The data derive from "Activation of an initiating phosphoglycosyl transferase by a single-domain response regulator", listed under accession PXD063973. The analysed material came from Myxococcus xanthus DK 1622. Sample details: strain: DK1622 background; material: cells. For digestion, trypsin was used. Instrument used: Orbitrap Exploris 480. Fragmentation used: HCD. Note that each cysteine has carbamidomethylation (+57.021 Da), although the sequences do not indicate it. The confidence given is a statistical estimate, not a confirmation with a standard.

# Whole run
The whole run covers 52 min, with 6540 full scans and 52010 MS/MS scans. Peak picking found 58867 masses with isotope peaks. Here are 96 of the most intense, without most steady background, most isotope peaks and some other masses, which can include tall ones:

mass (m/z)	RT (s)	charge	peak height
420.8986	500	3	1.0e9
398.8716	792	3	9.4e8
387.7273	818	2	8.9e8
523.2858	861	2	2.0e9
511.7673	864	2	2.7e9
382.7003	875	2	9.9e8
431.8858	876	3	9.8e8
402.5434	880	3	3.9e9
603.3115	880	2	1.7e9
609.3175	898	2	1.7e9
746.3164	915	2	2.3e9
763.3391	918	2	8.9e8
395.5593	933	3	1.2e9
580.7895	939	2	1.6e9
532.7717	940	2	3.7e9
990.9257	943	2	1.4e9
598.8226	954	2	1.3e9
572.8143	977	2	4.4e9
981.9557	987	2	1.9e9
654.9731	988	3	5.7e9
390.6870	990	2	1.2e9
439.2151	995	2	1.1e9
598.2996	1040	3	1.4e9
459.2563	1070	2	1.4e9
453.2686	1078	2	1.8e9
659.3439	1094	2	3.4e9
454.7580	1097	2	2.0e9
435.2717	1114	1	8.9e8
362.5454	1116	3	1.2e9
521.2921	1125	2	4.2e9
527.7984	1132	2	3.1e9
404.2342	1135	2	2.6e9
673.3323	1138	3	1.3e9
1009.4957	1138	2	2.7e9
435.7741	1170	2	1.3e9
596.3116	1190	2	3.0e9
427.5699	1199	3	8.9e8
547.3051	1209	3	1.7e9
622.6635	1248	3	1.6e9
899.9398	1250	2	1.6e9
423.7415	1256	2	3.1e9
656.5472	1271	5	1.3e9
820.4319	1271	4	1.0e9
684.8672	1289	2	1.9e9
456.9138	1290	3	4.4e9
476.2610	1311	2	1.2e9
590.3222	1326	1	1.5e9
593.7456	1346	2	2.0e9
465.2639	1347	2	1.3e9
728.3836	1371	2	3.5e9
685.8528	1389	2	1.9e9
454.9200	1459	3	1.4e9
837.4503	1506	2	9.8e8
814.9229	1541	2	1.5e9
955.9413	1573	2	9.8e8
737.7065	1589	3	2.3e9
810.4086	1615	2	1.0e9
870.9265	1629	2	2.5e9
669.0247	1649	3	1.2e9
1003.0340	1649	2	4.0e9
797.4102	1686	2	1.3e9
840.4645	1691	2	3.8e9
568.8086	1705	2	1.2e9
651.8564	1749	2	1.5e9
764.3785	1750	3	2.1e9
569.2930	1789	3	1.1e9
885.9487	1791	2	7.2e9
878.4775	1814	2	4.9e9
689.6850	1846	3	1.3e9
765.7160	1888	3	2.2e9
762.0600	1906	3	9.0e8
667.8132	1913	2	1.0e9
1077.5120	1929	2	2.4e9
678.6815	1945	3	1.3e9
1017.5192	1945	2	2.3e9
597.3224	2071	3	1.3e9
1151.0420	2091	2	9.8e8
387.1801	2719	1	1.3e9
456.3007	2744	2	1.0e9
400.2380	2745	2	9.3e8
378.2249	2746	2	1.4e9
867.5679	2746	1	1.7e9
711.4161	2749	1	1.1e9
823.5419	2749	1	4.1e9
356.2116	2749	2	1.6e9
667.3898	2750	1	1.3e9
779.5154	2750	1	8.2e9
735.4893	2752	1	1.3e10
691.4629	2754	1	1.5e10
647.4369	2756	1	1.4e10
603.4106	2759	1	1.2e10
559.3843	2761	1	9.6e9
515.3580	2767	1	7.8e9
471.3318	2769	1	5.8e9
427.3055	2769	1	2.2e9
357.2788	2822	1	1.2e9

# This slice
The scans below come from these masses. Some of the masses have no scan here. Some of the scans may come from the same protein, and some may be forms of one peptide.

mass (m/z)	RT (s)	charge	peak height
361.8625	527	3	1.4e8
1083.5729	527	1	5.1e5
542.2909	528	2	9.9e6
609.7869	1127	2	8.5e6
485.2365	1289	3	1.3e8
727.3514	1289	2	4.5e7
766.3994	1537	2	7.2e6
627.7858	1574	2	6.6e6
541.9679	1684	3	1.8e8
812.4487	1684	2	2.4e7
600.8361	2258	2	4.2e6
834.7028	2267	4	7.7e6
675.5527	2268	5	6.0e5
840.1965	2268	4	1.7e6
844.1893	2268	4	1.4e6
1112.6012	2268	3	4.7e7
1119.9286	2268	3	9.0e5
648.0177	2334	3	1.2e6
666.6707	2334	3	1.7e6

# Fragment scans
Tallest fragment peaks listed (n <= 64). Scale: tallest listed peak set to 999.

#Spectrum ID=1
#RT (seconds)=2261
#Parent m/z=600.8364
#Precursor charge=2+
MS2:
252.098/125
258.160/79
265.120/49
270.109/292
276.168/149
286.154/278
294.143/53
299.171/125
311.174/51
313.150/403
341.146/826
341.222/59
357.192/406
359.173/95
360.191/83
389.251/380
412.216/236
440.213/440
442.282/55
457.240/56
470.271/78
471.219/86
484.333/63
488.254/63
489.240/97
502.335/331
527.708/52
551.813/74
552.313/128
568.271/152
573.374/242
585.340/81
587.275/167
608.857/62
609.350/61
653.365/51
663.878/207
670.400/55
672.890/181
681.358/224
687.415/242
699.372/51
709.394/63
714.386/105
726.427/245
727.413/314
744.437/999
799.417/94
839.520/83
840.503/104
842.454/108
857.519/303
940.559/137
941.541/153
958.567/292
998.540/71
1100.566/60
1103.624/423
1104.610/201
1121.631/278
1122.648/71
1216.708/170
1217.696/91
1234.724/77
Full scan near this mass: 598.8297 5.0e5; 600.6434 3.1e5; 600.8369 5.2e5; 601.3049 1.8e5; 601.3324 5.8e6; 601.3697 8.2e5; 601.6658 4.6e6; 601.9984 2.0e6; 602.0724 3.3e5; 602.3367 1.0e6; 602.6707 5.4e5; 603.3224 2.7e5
Putative peptide: VMQLLEQVGLA
P(correct): 65%
Not ruled out: anything else, probability 35%
Protein: ABC transporter, ATP-binding protein (MXAN_2430, Q1D9M3), if the peptide is right
Fragment annotation:
359.173: b3
585.340: b5
714.386: b6
842.454: b7
998.540: b9

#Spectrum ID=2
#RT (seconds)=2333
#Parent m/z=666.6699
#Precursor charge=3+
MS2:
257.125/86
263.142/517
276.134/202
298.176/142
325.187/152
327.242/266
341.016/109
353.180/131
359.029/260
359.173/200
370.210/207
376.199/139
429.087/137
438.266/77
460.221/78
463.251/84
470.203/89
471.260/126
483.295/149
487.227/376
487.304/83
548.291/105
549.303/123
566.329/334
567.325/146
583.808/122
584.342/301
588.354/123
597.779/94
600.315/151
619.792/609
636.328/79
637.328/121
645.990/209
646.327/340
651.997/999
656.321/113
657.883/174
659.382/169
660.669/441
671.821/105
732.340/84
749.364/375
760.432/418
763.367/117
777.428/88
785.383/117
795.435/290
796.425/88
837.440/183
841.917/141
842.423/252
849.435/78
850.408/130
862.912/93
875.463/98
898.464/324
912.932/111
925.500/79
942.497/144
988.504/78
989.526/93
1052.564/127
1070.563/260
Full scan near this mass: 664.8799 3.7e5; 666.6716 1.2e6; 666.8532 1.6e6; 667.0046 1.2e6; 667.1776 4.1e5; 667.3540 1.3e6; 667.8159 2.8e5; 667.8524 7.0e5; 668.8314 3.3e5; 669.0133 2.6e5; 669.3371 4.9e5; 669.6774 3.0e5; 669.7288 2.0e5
Putative peptide: TTLLNLIGCVDTATGGVVR with a calcium ion in place of two protons (+37.947 Da) (unlocalised)
P(correct): 40%
Not ruled out: anything else, probability 60%
Protein: ABC transporter, ATP-binding protein (MXAN_2430, Q1D9M3), if the peptide is right
Fragment annotation:
298.176: b3-H2O
487.304: y5
588.354: y6
659.382: y7
660.669: parent-H2O+++
671.821: y13++
760.432: y8
785.383: y15++
841.917: y16++
842.423: y16++ isotope
898.464: y17++

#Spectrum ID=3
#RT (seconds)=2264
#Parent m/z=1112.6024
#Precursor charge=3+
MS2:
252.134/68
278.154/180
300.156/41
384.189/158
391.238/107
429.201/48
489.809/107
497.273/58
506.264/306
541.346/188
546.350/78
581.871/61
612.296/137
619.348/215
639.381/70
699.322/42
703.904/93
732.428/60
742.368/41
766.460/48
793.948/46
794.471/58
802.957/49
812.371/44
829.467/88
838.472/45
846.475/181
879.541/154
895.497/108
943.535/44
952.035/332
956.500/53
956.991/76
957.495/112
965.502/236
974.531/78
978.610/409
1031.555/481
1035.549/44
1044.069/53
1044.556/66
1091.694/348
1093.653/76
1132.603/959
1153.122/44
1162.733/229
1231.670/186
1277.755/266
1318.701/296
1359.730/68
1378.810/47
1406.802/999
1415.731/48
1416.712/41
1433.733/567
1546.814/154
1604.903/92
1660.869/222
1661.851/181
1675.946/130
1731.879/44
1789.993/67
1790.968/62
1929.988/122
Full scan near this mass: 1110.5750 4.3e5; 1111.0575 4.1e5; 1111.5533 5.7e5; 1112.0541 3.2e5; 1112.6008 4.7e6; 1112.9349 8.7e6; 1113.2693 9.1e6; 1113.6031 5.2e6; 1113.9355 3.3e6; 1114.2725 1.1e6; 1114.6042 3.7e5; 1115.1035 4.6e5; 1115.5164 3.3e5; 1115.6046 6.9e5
Putative peptide: ALVTRPQLVLADEPTANLDSVTGQNIIDLMK
P(correct): 99%
Protein: ABC transporter, ATP-binding protein (MXAN_2430, Q1D9M3)
Fragment annotation:
278.154: y2
300.156: int. LAD
384.189: int. PTAN
391.238: y3
429.201: int. LADE
489.809: b9++
497.273: int. PTANL
506.264: y4
541.346: b5
546.350: b10++
581.871: b11++
612.296: int. PTANLD
619.348: y5
639.381: b12++
703.904: b13++
732.428: y6
766.460: b7
793.948: b15-H2O++
802.957: b15++
829.467: b16-H2O++
838.472: b16++
846.475: y7
879.541: b8
895.497: b17++
952.035: b18++
956.500: y18-H2O++
956.991: y18-NH3++
957.495: y18-NH3++ isotope
965.502: y18++
974.531: y8
978.610: b9
1031.555: y9
1044.069: b20-H2O++
1044.556: b20-NH3++
1091.694: b10
1132.603: y10
1153.122: b22++
1162.733: b11
1231.670: y11
1277.755: b12
1318.701: y12
1378.810: a13
1406.802: b13
1415.731: y13-H2O
1416.712: y13-NH3
1433.733: y13
1546.814: y14
1604.903: b15
1660.869: y15
1675.946: b16
1789.993: b17
1929.988: y18

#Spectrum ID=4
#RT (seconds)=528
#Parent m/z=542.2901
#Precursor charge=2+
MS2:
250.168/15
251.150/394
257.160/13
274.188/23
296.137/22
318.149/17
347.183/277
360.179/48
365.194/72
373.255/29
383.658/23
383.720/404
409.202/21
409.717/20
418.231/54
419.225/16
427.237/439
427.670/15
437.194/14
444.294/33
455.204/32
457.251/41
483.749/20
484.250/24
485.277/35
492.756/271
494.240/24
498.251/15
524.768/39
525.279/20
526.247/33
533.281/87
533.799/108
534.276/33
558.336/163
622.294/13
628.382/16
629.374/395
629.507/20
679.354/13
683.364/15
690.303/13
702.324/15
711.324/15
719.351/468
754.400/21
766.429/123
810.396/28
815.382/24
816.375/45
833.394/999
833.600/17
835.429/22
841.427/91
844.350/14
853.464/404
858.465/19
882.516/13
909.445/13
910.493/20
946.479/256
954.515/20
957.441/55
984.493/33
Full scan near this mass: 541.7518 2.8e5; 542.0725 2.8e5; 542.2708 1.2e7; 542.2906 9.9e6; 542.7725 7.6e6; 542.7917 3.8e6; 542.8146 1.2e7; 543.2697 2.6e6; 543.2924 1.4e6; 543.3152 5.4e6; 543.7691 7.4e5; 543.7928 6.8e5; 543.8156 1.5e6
Putative peptide: VMSHANAVVR
P(correct): 99%
Protein: ABC transporter, ATP-binding protein (MXAN_2430, Q1D9M3)
Fragment annotation:
257.160: y2-NH3
274.188: y2
296.137: int. SHA
318.149: b3
373.255: y3
383.720: y7++
418.231: y8-H2O++
427.237: y8++
437.194: b4-H2O
444.294: y4
455.204: b4
483.749: y9-H2O++
484.250: y9-H2O++ isotope
492.756: y9++
498.251: a5
526.247: b5
533.281: parent-H2O++
558.336: y5
629.374: y6
711.324: b7
766.429: y7
810.396: b8
853.464: y8
Likely co-fragmented peptide: HINPQTSMR [z=2] - b2 251.150, b3 365.194, y4 494.240, y5 622.294, y6 719.351, y7 833.394, y8 946.479

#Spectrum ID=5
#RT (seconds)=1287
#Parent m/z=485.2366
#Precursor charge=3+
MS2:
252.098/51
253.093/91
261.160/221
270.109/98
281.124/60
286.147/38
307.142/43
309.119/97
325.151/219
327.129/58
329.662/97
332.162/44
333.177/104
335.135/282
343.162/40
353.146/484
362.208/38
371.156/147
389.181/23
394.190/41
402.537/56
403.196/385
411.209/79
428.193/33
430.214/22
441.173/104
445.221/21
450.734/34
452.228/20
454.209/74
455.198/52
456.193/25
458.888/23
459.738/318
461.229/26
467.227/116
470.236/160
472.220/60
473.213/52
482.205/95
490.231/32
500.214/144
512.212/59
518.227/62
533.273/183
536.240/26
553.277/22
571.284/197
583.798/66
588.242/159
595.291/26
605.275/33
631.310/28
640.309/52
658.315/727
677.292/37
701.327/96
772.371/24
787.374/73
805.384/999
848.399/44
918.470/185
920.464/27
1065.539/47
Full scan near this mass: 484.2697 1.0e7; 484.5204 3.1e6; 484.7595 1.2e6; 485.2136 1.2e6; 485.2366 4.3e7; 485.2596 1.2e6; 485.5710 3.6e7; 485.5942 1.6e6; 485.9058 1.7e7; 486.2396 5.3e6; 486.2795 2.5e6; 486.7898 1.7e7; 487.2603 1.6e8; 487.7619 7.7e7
Putative peptide: EGTTFIFSTHDAK
P(correct): 99%
Protein: ABC transporter, ATP-binding protein (MXAN_2430, Q1D9M3)
Fragment annotation:
253.093: int. HD
261.160: int. FI
270.109: b3-H2O
286.147: y5++
329.662: y6++
333.177: y3
362.208: int. TFI
371.156: b4-H2O
394.190: y7-H2O++
403.196: y7++
441.173: int. STHD
450.734: y8-H2O++
452.228: y4-H2O
459.738: y8++
470.236: y4
473.213: int. FSTH
518.227: b5-H2O
533.273: y9++
536.240: b5
553.277: y5-H2O
571.284: y5
583.798: y10++
631.310: b6-H2O
640.309: y6-H2O
658.315: y6
787.374: y7-H2O
805.384: y7
918.470: y8
1065.539: y9

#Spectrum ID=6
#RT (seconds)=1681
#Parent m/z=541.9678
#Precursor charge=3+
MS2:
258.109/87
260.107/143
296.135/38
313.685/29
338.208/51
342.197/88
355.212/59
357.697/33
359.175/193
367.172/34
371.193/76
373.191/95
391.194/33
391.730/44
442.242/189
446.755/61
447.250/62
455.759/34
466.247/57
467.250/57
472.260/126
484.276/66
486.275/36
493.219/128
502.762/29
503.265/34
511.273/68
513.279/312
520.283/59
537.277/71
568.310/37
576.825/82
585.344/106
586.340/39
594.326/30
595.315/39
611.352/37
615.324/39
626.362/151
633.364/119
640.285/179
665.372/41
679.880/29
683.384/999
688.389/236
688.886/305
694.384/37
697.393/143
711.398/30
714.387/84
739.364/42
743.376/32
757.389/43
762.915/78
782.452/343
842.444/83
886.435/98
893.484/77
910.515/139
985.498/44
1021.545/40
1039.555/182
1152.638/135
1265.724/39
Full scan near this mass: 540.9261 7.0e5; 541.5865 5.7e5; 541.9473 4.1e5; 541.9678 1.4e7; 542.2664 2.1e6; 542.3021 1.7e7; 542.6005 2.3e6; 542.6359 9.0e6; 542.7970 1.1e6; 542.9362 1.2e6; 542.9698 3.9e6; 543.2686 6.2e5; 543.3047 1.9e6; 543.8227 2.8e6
Putative peptide: VMQLLEQVGLASHAK
P(correct): 99%
Protein: ABC transporter, ATP-binding protein (MXAN_2430, Q1D9M3)
Fragment annotation:
258.109: int. EQ
260.107: int. MQ
296.135: int. ASH
313.685: y6++
342.197: y7++
355.212: y3
359.175: b3
367.172: int. ASHA
371.193: int. LEQ
373.191: int. MQL
391.730: y8++
442.242: y4
446.755: y9-H2O++
447.250: y9-NH3++
455.759: y9++
472.260: b4
484.276: int. QLLE
486.275: int. MQLL
511.273: y10-H2O++
513.279: y5
520.283: y10++
576.825: y11++
585.344: b5
626.362: y6
633.364: y12++
665.372: y7-H2O
683.384: y7
688.389: y13-H2O++
688.886: y13-NH3++
697.393: y13++
714.387: b6
762.915: y14++
782.452: y8
842.444: b7
893.484: y9-NH3
910.515: y9
1021.545: y10-H2O
1039.555: y10
1152.638: y11
1265.724: y12
Likely co-fragmented peptide: KGPMTLEEVFSCAR [z=3] - y4 493.219, y5 640.285, b7 757.389, b8 886.435, b9 985.498

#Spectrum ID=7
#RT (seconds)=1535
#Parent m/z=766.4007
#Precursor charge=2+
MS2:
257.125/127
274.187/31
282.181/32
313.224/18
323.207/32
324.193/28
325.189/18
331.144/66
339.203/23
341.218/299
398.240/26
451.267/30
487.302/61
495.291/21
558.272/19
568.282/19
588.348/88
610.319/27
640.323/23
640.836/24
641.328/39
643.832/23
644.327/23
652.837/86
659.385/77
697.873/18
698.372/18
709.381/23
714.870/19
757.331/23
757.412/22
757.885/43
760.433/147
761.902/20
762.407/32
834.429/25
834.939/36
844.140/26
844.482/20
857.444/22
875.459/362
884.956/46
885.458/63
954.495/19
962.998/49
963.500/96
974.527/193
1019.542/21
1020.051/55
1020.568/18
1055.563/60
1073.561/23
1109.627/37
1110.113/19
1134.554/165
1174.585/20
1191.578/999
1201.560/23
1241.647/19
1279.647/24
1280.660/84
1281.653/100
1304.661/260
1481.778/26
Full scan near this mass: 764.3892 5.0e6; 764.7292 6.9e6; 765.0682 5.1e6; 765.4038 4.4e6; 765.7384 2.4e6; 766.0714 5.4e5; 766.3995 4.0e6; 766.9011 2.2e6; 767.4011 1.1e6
Putative peptide: NLIGCVDTATGGVVR
P(correct): 99%
Protein: ABC transporter, ATP-binding protein (MXAN_2430, Q1D9M3)
Fragment annotation:
274.187: y2
313.224: a3
323.207: b3-H2O
324.193: b3-NH3
331.144: int. IGC
341.218: b3
398.240: b4
487.302: y5
558.272: b5
588.348: y6
643.832: y13-H2O++
644.327: y13-NH3++
652.837: y13++
659.385: y7
709.381: y14++
757.885: parent-NH3++
760.433: y8
857.444: y9-H2O
875.459: y9
974.527: y10
1134.554: y11
1191.578: y12
1304.661: y13

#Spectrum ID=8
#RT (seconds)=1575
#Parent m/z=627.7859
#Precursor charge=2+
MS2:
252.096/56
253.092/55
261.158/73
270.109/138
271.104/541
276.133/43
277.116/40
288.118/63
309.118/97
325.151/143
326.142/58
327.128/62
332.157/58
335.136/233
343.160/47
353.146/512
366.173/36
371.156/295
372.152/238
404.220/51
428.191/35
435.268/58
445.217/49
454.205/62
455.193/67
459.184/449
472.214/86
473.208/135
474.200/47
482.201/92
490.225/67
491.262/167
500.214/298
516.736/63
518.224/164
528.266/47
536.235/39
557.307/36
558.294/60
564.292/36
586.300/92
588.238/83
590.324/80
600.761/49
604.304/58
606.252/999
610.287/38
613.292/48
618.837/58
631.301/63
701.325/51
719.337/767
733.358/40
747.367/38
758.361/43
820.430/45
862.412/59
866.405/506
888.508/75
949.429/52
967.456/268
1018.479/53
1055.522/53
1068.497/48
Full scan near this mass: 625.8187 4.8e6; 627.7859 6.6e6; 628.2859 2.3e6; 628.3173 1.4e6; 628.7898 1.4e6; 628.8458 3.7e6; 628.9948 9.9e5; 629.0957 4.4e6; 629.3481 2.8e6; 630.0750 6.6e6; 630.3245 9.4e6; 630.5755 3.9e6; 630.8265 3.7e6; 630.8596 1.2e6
Relative to scan 5, this peptide measures about 199.13 Da lighter. Shared peaks include that scan's b5. Moved by the same mass: scan 5's y4 to 271.104 (y2 here), y5 to 372.152 (y3 here), y6 to 459.184 (y4 here), y7 to 606.252 (y5 here), y8 to 719.337 (y6 here).
Putative peptide: EGTTFIFSTHD
P(correct): 99%
Protein: ABC transporter, ATP-binding protein (MXAN_2430, Q1D9M3)
Fragment annotation:
253.092: y2-H2O
261.158: int. FI
270.109: b3-H2O
271.104: y2
288.118: b3
371.156: b4-H2O
372.152: y3
459.184: y4
518.224: b5-H2O
536.235: b5
588.238: y5-H2O
606.252: y5
701.325: y6-H2O
719.337: y6
866.405: y7
967.456: y8
1068.497: y9

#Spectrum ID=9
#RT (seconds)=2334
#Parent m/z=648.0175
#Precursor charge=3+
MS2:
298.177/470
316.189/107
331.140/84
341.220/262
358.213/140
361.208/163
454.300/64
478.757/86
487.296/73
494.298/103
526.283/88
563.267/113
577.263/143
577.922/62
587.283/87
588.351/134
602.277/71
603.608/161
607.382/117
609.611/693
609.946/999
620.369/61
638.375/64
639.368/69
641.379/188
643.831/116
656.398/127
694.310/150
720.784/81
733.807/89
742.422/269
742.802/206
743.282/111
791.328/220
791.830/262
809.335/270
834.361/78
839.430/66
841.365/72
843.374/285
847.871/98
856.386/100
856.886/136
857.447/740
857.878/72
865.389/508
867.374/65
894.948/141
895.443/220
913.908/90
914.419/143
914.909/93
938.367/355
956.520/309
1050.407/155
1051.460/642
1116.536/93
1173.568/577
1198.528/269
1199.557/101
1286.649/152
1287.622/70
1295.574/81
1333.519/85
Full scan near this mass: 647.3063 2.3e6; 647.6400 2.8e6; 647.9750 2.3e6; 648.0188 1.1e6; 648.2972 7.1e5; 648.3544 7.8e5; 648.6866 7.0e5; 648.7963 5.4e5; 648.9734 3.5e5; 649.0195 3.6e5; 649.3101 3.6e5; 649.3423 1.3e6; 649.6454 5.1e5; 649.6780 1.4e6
Putative peptide: TTLLNLIGCVDT[Dehydrated]ATGGVVR
P(correct): 55%
Not ruled out: TTLLNLIGCVDTAT[Dehydrated]GGVVR, probability 20%; anything else, probability 25%
Protein: ABC transporter, ATP-binding protein (MXAN_2430, Q1D9M3), if the peptide is right
Fragment annotation, assuming the first:
298.177: b3-H2O
316.189: b3
341.220: int. LLN
454.300: int. LLNL
478.757: y10++
487.296: y5
526.283: b5-NH3
587.283: y12++
588.351: y6
638.375: b6-H2O
639.368: b6-NH3
641.379: y7-H2O
643.831: y13++
656.398: b6
742.422: y8
839.430: y9-H2O
857.447: y9
956.520: y10
1116.536: y11
1173.568: y12
1286.649: y13

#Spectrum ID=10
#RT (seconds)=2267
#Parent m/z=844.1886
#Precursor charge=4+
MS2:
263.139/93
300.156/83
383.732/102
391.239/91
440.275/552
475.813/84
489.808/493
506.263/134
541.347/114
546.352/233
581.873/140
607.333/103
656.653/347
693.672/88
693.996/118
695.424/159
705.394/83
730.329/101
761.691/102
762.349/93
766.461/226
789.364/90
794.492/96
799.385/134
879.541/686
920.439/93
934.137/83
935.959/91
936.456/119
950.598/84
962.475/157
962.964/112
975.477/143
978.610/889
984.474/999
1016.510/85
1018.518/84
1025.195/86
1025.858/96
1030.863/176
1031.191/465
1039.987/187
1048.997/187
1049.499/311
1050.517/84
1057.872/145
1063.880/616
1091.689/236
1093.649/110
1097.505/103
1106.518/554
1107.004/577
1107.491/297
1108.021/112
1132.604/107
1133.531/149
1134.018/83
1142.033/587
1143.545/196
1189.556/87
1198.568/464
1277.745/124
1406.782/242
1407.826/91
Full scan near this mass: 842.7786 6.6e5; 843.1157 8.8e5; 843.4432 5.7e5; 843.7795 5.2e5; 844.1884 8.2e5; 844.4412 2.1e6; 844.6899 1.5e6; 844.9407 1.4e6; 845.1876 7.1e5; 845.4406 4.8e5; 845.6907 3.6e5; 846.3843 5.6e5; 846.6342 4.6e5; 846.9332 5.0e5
Putative peptide: ALVTRPQLVLADEPTANLDSVTGQNIIDLMK with a calcium ion in place of two protons (+37.947 Da) (unlocalised)
P(correct): 40%
Not ruled out: anything else, probability 60%
Protein: ABC transporter, ATP-binding protein (MXAN_2430, Q1D9M3), if the peptide is right
Fragment annotation:
300.156: int. LAD
383.732: b7++
391.239: y3
440.275: b8++
489.808: b9++
506.263: y4
541.347: b5
546.352: b10++
581.873: b11++
607.333: y11-H2O++
766.461: b7
879.541: b8
935.959: y17++
936.456: y17++ isotope
975.477: y18-H2O++
978.610: b9
984.474: y18++
1030.863: y28+++
1031.191: y28+++ isotope
1039.987: y19-H2O++
1048.997: y19++
1049.499: y19++ isotope
1063.880: y29+++
1091.689: b10
1097.505: y20-H2O++
1106.518: y20++
1132.604: y10
1133.531: y21-NH3++
1142.033: y21++
1189.556: y22-H2O++
1198.568: y22++
1277.745: b12
1406.782: b13

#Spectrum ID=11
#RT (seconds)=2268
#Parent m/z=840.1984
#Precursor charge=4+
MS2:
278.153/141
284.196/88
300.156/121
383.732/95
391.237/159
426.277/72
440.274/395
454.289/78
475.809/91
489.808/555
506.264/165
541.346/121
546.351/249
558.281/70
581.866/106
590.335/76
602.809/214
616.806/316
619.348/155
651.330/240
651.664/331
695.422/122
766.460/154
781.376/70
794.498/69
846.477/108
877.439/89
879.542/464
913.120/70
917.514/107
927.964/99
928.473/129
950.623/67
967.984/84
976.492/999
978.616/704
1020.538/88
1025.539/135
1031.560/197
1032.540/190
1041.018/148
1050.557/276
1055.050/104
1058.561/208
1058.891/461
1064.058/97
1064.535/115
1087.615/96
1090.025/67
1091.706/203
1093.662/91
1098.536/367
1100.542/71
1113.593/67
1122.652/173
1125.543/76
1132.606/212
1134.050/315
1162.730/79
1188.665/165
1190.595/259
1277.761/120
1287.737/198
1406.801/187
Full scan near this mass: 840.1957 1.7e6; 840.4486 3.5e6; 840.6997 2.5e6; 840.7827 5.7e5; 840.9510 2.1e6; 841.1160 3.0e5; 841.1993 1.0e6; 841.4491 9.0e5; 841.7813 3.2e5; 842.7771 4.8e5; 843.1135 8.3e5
Against scan 3, the neutral mass is about 21.98 Da heavier. The peaks in common include scan 3's b13, y2, y3, y4, y5, y7, y9 and y10. Moved by the same mass, divided by the ion's charge: scan 3's y18++ to 976.492.
Putative peptide: ALVTRPQLVLADEPTANLDSVTGQNIIDLMK with a sodium ion in place of a proton (+21.982 Da) (unlocalised)
P(correct): 90%
Protein: ABC transporter, ATP-binding protein (MXAN_2430, Q1D9M3)
Fragment annotation:
278.153: y2
284.196: b3
300.156: int. LAD
383.732: b7++
391.237: y3
440.274: b8++
489.808: b9++
506.264: y4
541.346: b5
546.351: b10++
581.866: b11++
619.348: y5
766.460: b7
846.477: y7
877.439: y16++
879.542: b8
927.964: y17++
928.473: y17++ isotope
967.984: y18-NH3++
976.492: y18++
978.616: b9
1020.538: b19++
1025.539: y28+++
1031.560: y9
1041.018: y19++
1055.050: b20-H2O++
1058.561: y29+++
1058.891: y29+++ isotope
1064.058: b20++
1090.025: y20-NH3++
1091.706: b10
1098.536: y20++
1113.593: b21++
1125.543: y21-NH3++
1132.606: y10
1134.050: y21++
1162.730: b11
1190.595: y22++
1277.761: b12
1406.801: b13

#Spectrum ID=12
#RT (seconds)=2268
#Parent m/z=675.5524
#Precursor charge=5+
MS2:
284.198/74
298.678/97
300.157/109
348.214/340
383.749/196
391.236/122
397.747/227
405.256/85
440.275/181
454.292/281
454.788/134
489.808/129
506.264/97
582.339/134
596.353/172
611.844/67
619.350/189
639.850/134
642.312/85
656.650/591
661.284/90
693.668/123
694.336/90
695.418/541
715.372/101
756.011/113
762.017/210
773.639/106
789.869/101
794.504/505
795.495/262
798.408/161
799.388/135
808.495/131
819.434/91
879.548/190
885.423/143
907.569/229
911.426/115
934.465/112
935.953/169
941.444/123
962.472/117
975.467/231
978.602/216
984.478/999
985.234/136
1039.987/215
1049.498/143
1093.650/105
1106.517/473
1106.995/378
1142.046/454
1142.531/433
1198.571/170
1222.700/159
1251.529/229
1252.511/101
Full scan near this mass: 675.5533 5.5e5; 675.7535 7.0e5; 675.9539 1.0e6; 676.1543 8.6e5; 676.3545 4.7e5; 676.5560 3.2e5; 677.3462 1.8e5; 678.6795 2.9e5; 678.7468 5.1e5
Putative peptide: ALVTRPQLVLADEPTANLDSVTGQNIIDLMK with a calcium ion in place of two protons (+37.947 Da) (unlocalised)
P(correct): 40%
Not ruled out: anything else, probability 60%
Protein: ABC transporter, ATP-binding protein (MXAN_2430, Q1D9M3), if the peptide is right
Fragment annotation:
284.198: b3
300.157: int. LAD
391.236: y3
440.275: b8++
489.808: b9++
506.264: y4
619.350: y5
879.548: b8
885.423: y16++
935.953: y17++
975.467: y18-H2O++
978.602: b9
984.478: y18++
1039.987: y19-H2O++
1106.517: y20++
1142.046: y21++
1198.571: y22++

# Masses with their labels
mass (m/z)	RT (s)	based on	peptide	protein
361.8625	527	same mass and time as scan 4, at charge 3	VMSHANAVVR	ABC transporter, ATP-binding protein (Q1D9M3)
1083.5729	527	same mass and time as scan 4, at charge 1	VMSHANAVVR	ABC transporter, ATP-binding protein (Q1D9M3)
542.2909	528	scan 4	VMSHANAVVR	ABC transporter, ATP-binding protein (Q1D9M3)
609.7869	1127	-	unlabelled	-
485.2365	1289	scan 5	EGTTFIFSTHDAK	ABC transporter, ATP-binding protein (Q1D9M3)
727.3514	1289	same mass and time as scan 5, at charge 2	EGTTFIFSTHDAK	ABC transporter, ATP-binding protein (Q1D9M3)
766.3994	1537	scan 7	NLIGCVDTATGGVVR	ABC transporter, ATP-binding protein (Q1D9M3)
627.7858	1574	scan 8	EGTTFIFSTHD	ABC transporter, ATP-binding protein (Q1D9M3)
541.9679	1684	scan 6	VMQLLEQVGLASHAK	ABC transporter, ATP-binding protein (Q1D9M3)
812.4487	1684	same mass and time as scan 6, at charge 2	VMQLLEQVGLASHAK	ABC transporter, ATP-binding protein (Q1D9M3)
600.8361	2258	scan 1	VMQLLEQVGLA (uncertain)	ABC transporter, ATP-binding protein (Q1D9M3), if the peptide is right
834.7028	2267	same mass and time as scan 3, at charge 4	ALVTRPQLVLADEPTANLDSVTGQNIIDLMK	ABC transporter, ATP-binding protein (Q1D9M3)
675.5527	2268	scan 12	ALVTRPQLVLADEPTANLDSVTGQNIIDLMK + a calcium ion in place of two protons (+37.947 Da) (site open) (only a guess)	ABC transporter, ATP-binding protein (Q1D9M3), if the peptide is right
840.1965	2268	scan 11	ALVTRPQLVLADEPTANLDSVTGQNIIDLMK with a sodium ion in place of a proton (+21.982 Da); the site is not settled	ABC transporter, ATP-binding protein (Q1D9M3)
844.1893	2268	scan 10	ALVTRPQLVLADEPTANLDSVTGQNIIDLMK with a calcium ion in place of two protons (+37.947 Da) (unlocalised) (only a guess)	ABC transporter, ATP-binding protein (Q1D9M3), if the peptide is right
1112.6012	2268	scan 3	ALVTRPQLVLADEPTANLDSVTGQNIIDLMK	ABC transporter, ATP-binding protein (Q1D9M3)
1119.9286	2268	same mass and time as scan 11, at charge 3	ALVTRPQLVLADEPTANLDSVTGQNIIDLMK + a sodium ion in place of a proton (+21.982 Da) (site open)	ABC transporter, ATP-binding protein (Q1D9M3)
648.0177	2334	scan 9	TTLLNLIGCVDT[Dehydrated]ATGGVVR (uncertain)	ABC transporter, ATP-binding protein (Q1D9M3), if the peptide is right
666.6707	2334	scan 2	TTLLNLIGCVDTATGGVVR + a calcium ion in place of two protons (+37.947 Da) (site open) (only a guess)	ABC transporter, ATP-binding protein (Q1D9M3), if the peptide is right

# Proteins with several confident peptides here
- Scans 3, 4, 5, 6, 7, 8 and 11: 6 peptides of ABC transporter, ATP-binding protein (MXAN_2430, Q1D9M3). These scans cover residues 58-72, 132-146, 165-195 and 201-223 of its 247 residues. Scans 1, 2, 9, 10 and 12 may belong here too.